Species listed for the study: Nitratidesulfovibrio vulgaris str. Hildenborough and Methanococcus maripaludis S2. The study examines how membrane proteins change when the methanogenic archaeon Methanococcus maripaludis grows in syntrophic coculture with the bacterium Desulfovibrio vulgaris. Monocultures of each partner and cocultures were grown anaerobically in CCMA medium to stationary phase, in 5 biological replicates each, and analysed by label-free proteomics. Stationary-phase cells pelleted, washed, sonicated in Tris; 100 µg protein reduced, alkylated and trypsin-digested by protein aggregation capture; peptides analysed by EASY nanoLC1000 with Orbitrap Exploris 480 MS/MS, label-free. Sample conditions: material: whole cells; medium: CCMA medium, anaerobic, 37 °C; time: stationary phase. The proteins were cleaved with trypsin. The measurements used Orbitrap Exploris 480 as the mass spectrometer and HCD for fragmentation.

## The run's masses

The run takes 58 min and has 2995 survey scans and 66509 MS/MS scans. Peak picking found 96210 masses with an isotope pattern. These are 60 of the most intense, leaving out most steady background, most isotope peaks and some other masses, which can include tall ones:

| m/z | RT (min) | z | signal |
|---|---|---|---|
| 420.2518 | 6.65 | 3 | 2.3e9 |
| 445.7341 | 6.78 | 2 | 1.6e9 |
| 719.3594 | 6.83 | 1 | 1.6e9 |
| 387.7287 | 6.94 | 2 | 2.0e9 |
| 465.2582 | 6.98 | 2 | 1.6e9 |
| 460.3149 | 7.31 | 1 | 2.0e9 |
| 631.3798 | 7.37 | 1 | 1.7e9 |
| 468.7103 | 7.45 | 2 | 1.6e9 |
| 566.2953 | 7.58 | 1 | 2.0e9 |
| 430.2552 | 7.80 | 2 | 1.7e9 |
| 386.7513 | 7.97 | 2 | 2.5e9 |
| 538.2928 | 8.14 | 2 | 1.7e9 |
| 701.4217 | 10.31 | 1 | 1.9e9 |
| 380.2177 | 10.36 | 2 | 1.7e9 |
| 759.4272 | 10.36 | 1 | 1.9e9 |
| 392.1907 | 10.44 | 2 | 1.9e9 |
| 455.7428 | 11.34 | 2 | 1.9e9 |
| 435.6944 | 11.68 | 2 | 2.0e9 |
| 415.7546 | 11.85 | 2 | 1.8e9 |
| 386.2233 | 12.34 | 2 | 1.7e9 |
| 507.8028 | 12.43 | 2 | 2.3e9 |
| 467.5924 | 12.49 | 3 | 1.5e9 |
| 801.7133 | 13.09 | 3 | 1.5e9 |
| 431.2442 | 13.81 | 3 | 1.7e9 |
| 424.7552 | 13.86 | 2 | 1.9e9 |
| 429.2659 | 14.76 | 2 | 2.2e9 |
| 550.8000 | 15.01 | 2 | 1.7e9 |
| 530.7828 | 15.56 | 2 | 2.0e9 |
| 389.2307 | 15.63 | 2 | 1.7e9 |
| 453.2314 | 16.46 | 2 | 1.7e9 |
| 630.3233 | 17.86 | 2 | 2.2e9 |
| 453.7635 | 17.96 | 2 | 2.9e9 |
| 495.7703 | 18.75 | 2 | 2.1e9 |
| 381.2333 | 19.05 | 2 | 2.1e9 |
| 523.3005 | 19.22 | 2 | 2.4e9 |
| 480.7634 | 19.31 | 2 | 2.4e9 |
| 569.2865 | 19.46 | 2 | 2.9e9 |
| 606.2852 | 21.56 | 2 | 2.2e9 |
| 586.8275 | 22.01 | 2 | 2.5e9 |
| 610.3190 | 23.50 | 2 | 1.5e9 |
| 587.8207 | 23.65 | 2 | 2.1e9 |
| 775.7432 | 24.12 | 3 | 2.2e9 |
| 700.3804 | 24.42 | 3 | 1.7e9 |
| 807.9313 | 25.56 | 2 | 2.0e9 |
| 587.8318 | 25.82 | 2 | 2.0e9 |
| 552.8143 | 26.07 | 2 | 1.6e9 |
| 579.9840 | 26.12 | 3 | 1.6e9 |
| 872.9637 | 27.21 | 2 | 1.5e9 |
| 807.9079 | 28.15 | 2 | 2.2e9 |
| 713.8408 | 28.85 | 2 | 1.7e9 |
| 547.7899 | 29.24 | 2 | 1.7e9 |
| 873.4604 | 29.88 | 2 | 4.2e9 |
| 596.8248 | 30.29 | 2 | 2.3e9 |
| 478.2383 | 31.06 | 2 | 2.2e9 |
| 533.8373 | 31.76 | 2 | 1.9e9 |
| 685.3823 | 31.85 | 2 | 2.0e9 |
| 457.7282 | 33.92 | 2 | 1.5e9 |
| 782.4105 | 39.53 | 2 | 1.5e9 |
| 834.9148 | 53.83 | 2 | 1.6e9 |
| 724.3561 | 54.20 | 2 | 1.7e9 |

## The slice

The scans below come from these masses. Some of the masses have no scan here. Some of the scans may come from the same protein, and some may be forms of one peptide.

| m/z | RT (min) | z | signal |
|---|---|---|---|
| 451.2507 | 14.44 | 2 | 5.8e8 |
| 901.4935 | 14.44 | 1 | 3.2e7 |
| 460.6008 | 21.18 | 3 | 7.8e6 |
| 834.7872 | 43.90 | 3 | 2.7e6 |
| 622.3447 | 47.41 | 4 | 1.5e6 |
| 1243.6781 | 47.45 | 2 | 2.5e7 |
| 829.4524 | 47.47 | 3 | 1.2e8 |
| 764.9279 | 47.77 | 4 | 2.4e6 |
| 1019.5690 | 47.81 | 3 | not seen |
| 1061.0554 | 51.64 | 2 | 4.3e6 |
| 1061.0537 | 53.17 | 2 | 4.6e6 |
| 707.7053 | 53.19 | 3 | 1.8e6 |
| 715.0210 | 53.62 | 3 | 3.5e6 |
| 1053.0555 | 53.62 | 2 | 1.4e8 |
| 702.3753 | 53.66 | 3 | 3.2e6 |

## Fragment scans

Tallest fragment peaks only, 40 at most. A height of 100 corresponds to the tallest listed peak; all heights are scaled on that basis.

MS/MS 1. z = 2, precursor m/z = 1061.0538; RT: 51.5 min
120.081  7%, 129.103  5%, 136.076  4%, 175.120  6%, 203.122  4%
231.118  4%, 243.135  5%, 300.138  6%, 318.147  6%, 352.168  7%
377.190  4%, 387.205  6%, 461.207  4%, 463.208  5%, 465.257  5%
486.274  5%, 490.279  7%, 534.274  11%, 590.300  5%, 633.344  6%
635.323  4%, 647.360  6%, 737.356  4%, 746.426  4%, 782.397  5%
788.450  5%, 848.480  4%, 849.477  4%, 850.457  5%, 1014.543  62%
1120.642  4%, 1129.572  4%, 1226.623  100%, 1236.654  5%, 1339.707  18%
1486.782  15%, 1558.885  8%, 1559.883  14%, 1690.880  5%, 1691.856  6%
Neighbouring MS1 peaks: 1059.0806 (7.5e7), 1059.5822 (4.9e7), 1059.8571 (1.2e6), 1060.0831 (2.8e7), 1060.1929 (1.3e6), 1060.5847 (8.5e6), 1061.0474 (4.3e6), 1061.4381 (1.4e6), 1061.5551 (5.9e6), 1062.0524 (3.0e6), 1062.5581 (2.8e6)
Peptide candidates:
1) VMSLGFFLPDPEQAVIW(+15.99)R | 0.90
From: Iron-sulfur cluster carrier protein (DVU_2109, Q72A88, Nitratidesulfovibrio vulgaris)
Assignments:
120.081  immonium F
175.120  y1
203.122  a2
231.118  b2
300.138  b3-H2O
318.147  b3
352.168  int GFF
377.190  y2
486.274  int AVIW(+15.99)
490.279  y3
635.323  b6
782.397  b7
788.450  y6
1014.543  y8
1129.572  y9
1226.623  y10
1339.707  y11
1486.782  y12
1690.880  y14

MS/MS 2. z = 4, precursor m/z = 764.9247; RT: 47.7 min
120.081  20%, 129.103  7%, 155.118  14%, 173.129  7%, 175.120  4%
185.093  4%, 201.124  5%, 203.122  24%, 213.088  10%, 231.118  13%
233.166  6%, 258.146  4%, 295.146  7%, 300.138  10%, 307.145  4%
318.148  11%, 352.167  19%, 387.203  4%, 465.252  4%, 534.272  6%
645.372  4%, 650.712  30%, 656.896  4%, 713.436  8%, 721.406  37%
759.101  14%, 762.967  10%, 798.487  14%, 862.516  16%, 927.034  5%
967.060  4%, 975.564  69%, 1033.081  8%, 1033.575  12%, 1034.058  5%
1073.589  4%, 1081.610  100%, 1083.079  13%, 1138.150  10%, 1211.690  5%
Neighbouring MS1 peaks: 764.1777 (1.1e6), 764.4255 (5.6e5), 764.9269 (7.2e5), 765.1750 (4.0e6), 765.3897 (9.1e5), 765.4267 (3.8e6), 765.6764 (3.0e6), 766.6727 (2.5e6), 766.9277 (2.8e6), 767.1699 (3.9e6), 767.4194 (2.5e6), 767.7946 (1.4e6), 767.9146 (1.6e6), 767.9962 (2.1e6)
Compared with scan 1, this peptide measures about 935.58 Da heavier. Shared peaks include that scan's b2, b3 and y1.
Peptide candidates:
1) VMSLGFFLPDPEQAVIWRGPVKMGLIR | 0.99
From: Iron-sulfur cluster carrier protein (DVU_2109, Q72A88, Nitratidesulfovibrio vulgaris)
Assignments:
120.081  immonium F
173.129  int SL-CO
175.120  y1
185.093  int PD-CO
201.124  int SL
203.122  a2
213.088  int PD
231.118  b2
258.146  int SLG
295.146  int FF
300.138  b3-H2O
318.148  b3
352.167  int GFF
465.252  int LGFF
650.712  y17+++
656.896  y11++
713.436  y12++
721.406  y19+++
759.101  y20+++
762.967  y13++
798.487  y14++
862.516  y15++
927.034  y16++
967.060  y17-NH3++
975.564  y17++
1033.081  y18++
1033.575  y18++ iso1
1081.610  y19++
1138.150  y20++
1211.690  y21++

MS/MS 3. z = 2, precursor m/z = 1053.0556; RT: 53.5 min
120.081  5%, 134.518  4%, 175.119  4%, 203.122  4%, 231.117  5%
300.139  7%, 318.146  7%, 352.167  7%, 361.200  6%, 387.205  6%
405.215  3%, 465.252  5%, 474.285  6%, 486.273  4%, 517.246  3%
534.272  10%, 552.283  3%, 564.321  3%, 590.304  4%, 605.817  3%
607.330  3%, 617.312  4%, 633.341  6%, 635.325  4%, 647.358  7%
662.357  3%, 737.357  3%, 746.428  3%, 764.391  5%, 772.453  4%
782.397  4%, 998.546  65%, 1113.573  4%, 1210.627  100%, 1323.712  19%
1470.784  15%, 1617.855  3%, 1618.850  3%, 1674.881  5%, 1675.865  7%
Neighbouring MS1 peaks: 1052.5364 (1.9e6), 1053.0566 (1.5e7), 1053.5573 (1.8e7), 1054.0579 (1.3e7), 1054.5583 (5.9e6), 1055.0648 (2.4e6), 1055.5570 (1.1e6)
Compared with scan 1, this peptide measures about 16.00 Da lighter. Recurring here: scan 1's b2, b3, b6, b7 and y1. Moved by the same mass: scan 1's y2 to 361.200, y3 to 474.285, y6 to 772.453, y8 to 998.546, y9 to 1113.573.
Peptide candidates:
1) VMSLGFFLPDPEQAVIWR | 0.99
From: Iron-sulfur cluster carrier protein (DVU_2109, Q72A88, Nitratidesulfovibrio vulgaris)
Assignments:
120.081  immonium F
175.119  y1
203.122  a2
231.117  b2
300.139  b3-H2O
318.146  b3
352.167  int GFF
361.200  y2
405.215  int SLGF
465.252  int LGFF
474.285  y3
605.817  y10++
607.330  a6
617.312  b6-H2O
635.325  b6
662.357  y11++
764.391  b7-H2O
772.453  y6
782.397  b7
998.546  y8
1113.573  y9
1210.627  y10
1323.712  y11
1470.784  y12
1617.855  y13
1618.850  y13 iso1
1674.881  y14

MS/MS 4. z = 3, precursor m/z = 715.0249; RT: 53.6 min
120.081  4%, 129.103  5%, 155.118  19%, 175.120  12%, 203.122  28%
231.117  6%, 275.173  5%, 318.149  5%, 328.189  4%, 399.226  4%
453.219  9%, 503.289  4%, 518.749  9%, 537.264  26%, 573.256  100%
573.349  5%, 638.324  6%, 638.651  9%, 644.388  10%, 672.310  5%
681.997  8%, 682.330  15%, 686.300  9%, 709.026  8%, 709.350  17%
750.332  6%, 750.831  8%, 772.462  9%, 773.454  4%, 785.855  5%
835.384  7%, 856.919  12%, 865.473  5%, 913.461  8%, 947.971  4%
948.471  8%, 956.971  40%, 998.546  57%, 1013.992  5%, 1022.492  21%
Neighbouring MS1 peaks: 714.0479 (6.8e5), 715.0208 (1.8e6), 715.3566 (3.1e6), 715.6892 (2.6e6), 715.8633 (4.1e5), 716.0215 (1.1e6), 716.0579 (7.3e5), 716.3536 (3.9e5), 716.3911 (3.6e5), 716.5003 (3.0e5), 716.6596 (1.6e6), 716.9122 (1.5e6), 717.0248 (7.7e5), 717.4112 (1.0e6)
Peptide candidates:
1) VMSLGFFLPDPEQAVIWR with a potassium ion in place of a proton (+37.956 Da) (unlocalised) | 0.40
2) something unlisted | 0.60
From: Iron-sulfur cluster carrier protein (DVU_2109, Q72A88, Nitratidesulfovibrio vulgaris), if the peptide is right
Assignments:
120.081  immonium F
175.120  y1
203.122  a2
231.117  b2
318.149  b3
573.349  y4
644.388  y5
681.997  y17+++
682.330  y17+++ iso1
709.026  precursor-H2O+++
709.350  precursor-NH3+++
856.919  y14++
913.461  y15++
947.971  y16-H2O++
948.471  y16-NH3++
956.971  y16++
998.546  y8
1013.992  y17-NH3++
1022.492  y17++

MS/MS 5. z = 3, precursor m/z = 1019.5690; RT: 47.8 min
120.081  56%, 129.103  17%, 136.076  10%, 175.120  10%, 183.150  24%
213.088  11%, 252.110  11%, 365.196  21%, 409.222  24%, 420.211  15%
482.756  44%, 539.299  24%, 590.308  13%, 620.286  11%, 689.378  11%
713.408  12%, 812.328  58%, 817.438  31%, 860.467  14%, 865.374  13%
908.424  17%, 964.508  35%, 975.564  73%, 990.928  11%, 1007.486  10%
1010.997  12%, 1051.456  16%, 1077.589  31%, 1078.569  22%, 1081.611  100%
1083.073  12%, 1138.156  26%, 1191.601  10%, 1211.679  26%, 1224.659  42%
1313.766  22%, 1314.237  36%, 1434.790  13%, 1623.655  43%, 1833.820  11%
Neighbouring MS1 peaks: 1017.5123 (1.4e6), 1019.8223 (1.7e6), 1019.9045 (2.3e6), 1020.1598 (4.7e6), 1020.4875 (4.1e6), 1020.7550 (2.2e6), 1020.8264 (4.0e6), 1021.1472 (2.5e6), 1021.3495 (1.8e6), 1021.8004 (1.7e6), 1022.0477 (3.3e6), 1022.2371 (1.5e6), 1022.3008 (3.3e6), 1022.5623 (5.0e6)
The same neutral mass as scan 2, in a different charge state and at about the same time. Shared peaks include scan 2's y1, y17++, y19++, y20++ and y21++.
Peptide candidates:
1) VMSLGFFLPDPEQAVIWRGPVKMGLIR | 0.60
2) something unlisted | 0.40
From: Iron-sulfur cluster carrier protein (DVU_2109, Q72A88, Nitratidesulfovibrio vulgaris), if the peptide is right
Assignments:
120.081  immonium F
175.120  y1
975.564  y17++
1081.611  y19++
1138.156  y20++
1211.679  y21++

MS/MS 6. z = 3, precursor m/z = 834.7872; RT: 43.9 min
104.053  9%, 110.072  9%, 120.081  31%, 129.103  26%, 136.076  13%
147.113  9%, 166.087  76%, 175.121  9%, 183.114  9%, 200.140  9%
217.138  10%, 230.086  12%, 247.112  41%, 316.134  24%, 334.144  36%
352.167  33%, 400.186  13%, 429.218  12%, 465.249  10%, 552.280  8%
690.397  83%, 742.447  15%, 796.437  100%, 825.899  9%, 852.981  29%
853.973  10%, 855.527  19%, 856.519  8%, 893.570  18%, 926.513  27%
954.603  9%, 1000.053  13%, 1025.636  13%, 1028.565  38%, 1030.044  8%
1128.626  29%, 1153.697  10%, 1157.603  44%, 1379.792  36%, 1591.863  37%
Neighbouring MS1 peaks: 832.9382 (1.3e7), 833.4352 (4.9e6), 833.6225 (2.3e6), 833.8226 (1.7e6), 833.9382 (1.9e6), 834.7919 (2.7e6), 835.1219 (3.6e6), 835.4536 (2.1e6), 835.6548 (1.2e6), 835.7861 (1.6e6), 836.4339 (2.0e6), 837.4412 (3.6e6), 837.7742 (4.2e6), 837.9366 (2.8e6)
Peptide candidates:
1) VM(+15.99)SLGFFLPDPEQAVIWRGPVK | 0.99
From: Iron-sulfur cluster carrier protein (DVU_2109, Q72A88, Nitratidesulfovibrio vulgaris)
Assignments:
104.053  immonium M
120.081  immonium F
129.103  y1-H2O
147.113  y1
183.114  b2-CH4SO
247.112  b2
316.134  b3-H2O
334.144  b3
352.167  int GFF
429.218  b4-H2O
690.397  y12++
742.447  y6
796.437  y14++
852.981  y15++
855.527  y7
926.513  y16++
954.603  y8
1000.053  y17++
1025.636  y9
1028.565  y18++
1128.626  y20++
1153.697  y10
1379.792  y12
1591.863  y14

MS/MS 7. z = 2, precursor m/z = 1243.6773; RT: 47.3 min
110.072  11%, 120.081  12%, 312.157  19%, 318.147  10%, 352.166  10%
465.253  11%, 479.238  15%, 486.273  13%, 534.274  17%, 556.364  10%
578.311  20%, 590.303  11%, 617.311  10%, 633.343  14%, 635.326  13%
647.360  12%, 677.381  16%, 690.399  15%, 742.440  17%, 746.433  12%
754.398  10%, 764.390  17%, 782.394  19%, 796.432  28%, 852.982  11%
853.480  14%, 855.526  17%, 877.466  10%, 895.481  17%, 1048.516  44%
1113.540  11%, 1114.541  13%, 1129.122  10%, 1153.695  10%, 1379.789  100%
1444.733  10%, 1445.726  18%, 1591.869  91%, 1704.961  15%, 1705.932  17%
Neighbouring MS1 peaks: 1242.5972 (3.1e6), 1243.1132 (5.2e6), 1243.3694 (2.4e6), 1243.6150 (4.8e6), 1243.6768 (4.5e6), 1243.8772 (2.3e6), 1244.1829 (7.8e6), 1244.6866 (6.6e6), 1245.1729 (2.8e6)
Compared with scan 6, this peptide measures about 16.00 Da lighter. Recurring here: scan 6's y6, y7, y10, y12, y12++, y14, y14++ and y15++. Moved by the same mass: that scan's b3 to 318.147.
Peptide candidates:
1) VMSLGFFLPDPEQAVIWRGPVK | 0.90
From: Iron-sulfur cluster carrier protein (DVU_2109, Q72A88, Nitratidesulfovibrio vulgaris)
Assignments:
120.081  immonium F
318.147  b3
352.166  int GFF
465.253  int LGFF
556.364  y5
617.311  b6-H2O
635.326  b6
690.399  y12++
742.440  y6
754.398  a7
764.390  b7-H2O
782.394  b7
796.432  y14++
852.982  y15++
853.480  y15++ iso1
855.526  y7
877.466  b8-H2O
895.481  b8
1153.695  y10
1379.789  y12
1591.869  y14
1704.961  y15

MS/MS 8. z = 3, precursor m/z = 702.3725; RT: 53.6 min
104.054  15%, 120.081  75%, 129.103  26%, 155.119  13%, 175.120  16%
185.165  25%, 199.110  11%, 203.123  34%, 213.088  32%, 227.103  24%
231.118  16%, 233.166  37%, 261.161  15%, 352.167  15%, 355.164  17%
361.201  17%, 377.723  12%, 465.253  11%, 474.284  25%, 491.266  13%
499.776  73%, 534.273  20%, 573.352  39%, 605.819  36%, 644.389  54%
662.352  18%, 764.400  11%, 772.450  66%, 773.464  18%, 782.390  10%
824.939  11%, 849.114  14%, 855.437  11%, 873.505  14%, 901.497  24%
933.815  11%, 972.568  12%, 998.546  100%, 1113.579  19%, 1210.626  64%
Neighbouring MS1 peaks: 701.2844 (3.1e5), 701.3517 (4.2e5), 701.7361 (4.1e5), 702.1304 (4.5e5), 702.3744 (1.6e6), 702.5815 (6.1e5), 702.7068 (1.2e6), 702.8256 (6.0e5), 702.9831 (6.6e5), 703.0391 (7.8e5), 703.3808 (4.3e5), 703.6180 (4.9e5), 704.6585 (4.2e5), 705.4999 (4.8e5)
The same neutral mass as scan 3, in a different charge state and at about the same time. The peaks in common include scan 3's y2, y3, y6, y8, y9, y10, y10++ and y11++.
Peptide candidates:
1) VMSLGFFLPDPEQAVIWR | 0.99
From: Iron-sulfur cluster carrier protein (DVU_2109, Q72A88, Nitratidesulfovibrio vulgaris)
Assignments:
104.054  immonium M
120.081  immonium F
175.120  y1
199.110  int PE-CO
203.123  a2
213.088  int PD
227.103  int PE
231.118  b2
233.166  int FL-CO
261.161  int FL
352.167  int GFF
355.164  int PEQ
361.201  y2
465.253  int LGFF
474.284  y3
491.266  y8-NH3++
499.776  y8++
573.352  y4
605.819  y10++
644.389  y5
662.352  y11++
772.450  y6
782.390  b7
901.497  y7
998.546  y8
1113.579  y9
1210.626  y10

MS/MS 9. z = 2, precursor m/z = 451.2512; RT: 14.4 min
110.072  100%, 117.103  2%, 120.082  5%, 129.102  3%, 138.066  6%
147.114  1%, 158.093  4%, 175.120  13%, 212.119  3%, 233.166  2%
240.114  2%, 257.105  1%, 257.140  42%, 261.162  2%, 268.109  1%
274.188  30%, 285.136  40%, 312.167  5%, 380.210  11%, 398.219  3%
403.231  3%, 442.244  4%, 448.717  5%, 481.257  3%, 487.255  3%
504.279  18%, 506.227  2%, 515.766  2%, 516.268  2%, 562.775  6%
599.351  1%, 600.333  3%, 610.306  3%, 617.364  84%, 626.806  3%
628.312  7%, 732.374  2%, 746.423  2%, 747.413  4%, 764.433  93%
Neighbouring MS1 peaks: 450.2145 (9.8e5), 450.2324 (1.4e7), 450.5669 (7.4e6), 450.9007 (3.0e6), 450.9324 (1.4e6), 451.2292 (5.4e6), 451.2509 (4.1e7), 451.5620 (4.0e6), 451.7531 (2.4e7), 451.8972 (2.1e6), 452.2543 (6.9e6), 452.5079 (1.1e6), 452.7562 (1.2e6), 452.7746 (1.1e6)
Peptide candidates:
1) HFLTEVR | 0.99
From: Iron-sulfur cluster carrier protein (DVU_2109, Q72A88, Nitratidesulfovibrio vulgaris)
Assignments:
110.072  immonium H
120.082  immonium F
158.093  y1-NH3
175.120  y1
233.166  int FL-CO
257.140  a2
261.162  int FL
274.188  y2
285.136  b2
380.210  b3-H2O
398.219  b3
403.231  y3
442.244  precursor-H2O++
481.257  b4-H2O
487.255  y4-NH3
504.279  y4
599.351  y5-H2O
600.333  y5-NH3
610.306  b5-H2O
617.364  y5
628.312  b5
746.423  y6-H2O
747.413  y6-NH3
764.433  y6

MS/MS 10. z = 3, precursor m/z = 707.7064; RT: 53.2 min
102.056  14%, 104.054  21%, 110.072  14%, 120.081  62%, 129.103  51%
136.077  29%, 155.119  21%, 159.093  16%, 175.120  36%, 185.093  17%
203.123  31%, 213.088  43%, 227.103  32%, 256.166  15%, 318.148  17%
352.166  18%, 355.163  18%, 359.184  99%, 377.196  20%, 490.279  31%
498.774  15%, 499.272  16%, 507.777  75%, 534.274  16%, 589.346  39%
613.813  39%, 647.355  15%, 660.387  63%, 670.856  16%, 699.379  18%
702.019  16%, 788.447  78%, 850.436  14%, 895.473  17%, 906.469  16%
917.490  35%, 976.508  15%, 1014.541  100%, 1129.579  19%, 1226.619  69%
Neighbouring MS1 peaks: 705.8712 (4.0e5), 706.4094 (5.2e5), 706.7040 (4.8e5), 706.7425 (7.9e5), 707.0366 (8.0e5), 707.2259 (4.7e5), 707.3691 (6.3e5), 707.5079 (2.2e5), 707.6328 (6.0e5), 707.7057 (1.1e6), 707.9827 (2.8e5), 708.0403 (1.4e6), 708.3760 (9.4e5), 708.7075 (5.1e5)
The same neutral mass as scan 1, at another charge, but 2 min later. Shared peaks include scan 1's b3, y1, y2, y3, y6, y8, y9 and y10.
Peptide candidates:
1) VMSLGFFLPDPEQAVIW(+15.99)R | 0.90
From: Iron-sulfur cluster carrier protein (DVU_2109, Q72A88, Nitratidesulfovibrio vulgaris)
Assignments:
102.056  immonium E
104.054  immonium M
120.081  immonium F
159.093  immonium W
175.120  y1
185.093  int PD-CO
203.123  a2
213.088  int PD
227.103  int PE
318.148  b3
352.166  int GFF
355.163  int PEQ
359.184  y2-H2O
377.196  y2
490.279  y3
498.774  y8-H2O++
499.272  y8-H2O++ iso1
507.777  y8++
589.346  y4
613.813  y10++
660.387  y5
702.019  precursor-NH3+++
788.447  y6
895.473  b8
917.490  y7
1014.541  y8
1129.579  y9
1226.619  y10

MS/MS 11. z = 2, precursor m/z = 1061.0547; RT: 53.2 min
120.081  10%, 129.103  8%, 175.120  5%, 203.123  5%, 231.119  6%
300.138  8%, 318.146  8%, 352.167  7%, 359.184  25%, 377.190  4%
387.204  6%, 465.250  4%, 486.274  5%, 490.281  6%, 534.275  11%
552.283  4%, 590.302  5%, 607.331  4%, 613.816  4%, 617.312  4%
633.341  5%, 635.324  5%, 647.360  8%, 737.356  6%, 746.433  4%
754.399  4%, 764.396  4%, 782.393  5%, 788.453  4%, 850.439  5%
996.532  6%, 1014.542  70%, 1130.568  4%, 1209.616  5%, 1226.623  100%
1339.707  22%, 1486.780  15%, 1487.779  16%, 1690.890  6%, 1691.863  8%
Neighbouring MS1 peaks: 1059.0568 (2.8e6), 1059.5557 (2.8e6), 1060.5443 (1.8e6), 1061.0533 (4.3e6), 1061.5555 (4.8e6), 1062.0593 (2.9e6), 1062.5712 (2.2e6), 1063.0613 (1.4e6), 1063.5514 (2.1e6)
The same precursor as scan 1, but 2 min later. Shared peaks include scan 1's y2, y3, y6, y8, y10, y11, y12 and y14.
Peptide candidates:
1) VMSLGFFLPDPEQAVIW(+15.99)R | 0.90
From: Iron-sulfur cluster carrier protein (DVU_2109, Q72A88, Nitratidesulfovibrio vulgaris)
Assignments:
120.081  immonium F
175.120  y1
203.123  a2
231.119  b2
300.138  b3-H2O
318.146  b3
352.167  int GFF
359.184  y2-H2O
377.190  y2
465.250  int LGFF
486.274  int AVIW(+15.99)
490.281  y3
607.331  a6
613.816  y10++
617.312  b6-H2O
635.324  b6
754.399  a7
764.396  b7-H2O
782.393  b7
788.453  y6
996.532  y8-H2O
1014.542  y8
1226.623  y10
1339.707  y11
1486.780  y12
1487.779  y12 iso1
1690.890  y14

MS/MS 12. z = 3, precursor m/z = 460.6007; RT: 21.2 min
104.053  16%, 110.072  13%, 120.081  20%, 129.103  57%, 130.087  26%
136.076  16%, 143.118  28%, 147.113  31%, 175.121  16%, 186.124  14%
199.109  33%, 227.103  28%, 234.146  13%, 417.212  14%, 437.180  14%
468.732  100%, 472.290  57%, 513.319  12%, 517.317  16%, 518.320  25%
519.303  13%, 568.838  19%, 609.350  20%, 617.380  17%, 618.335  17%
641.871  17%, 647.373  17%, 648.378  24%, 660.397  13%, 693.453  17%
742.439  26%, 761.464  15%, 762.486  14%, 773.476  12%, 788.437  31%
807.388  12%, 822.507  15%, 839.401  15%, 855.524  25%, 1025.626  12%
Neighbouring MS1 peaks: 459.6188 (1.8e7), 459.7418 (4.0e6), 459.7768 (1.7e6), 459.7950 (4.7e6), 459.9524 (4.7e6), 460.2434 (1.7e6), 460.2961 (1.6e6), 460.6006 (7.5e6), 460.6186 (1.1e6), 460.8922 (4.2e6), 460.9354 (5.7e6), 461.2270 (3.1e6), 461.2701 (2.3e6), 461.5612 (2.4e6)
Compared with scan 6, this peptide measures about 1122.56 Da lighter. Recurring here: that scan's y1, y6, y7 and y9.
Peptide candidates:
1) PEQAVIWRGPVK | 0.99
From: Iron-sulfur cluster carrier protein (DVU_2109, Q72A88, Nitratidesulfovibrio vulgaris)
Assignments:
129.103  y1-H2O
130.087  y1-NH3
147.113  y1
199.109  a2
227.103  b2
513.319  y9++
568.838  y10-NH3++
641.871  y11++
742.439  y6
855.524  y7
1025.626  y9

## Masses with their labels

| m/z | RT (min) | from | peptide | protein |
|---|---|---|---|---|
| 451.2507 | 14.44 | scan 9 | HFLTEVR | Iron-sulfur cluster carrier protein (Q72A88) |
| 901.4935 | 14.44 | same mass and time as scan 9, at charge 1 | HFLTEVR | Iron-sulfur cluster carrier protein (Q72A88) |
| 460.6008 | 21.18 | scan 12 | PEQAVIWRGPVK | Iron-sulfur cluster carrier protein (Q72A88) |
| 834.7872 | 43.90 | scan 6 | VM(+15.99)SLGFFLPDPEQAVIWRGPVK | Iron-sulfur cluster carrier protein (Q72A88) |
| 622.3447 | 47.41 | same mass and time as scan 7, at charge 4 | VMSLGFFLPDPEQAVIWRGPVK | Iron-sulfur cluster carrier protein (Q72A88) |
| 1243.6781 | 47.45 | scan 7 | VMSLGFFLPDPEQAVIWRGPVK | Iron-sulfur cluster carrier protein (Q72A88) |
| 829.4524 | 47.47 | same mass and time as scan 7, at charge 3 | VMSLGFFLPDPEQAVIWRGPVK | Iron-sulfur cluster carrier protein (Q72A88) |
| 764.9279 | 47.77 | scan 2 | VMSLGFFLPDPEQAVIWRGPVKMGLIR | Iron-sulfur cluster carrier protein (Q72A88) |
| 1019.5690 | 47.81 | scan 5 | VMSLGFFLPDPEQAVIWRGPVKMGLIR (uncertain) | Iron-sulfur cluster carrier protein (Q72A88), if the peptide is right |
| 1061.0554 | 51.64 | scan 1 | VMSLGFFLPDPEQAVIW(+15.99)R | Iron-sulfur cluster carrier protein (Q72A88) |
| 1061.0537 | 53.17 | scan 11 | VMSLGFFLPDPEQAVIW(+15.99)R | Iron-sulfur cluster carrier protein (Q72A88) |
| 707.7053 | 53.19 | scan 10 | VMSLGFFLPDPEQAVIW(+15.99)R | Iron-sulfur cluster carrier protein (Q72A88) |
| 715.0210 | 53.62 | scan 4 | VMSLGFFLPDPEQAVIWR plus a potassium ion in place of a proton (+37.956 Da), site not determined (only a guess) | Iron-sulfur cluster carrier protein (Q72A88), if the peptide is right |
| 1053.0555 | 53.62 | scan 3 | VMSLGFFLPDPEQAVIWR | Iron-sulfur cluster carrier protein (Q72A88) |
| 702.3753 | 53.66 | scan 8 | VMSLGFFLPDPEQAVIWR | Iron-sulfur cluster carrier protein (Q72A88) |

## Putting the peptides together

- Scans 1, 2, 3, 6, 7, 8, 9, 10, 11 and 12: 5 peptides of Iron-sulfur cluster carrier protein (DVU_2109, Q72A88, Nitratidesulfovibrio vulgaris). These scans cover residues 148-181 of its 487 residues. Scans 4 and 5 may belong here too.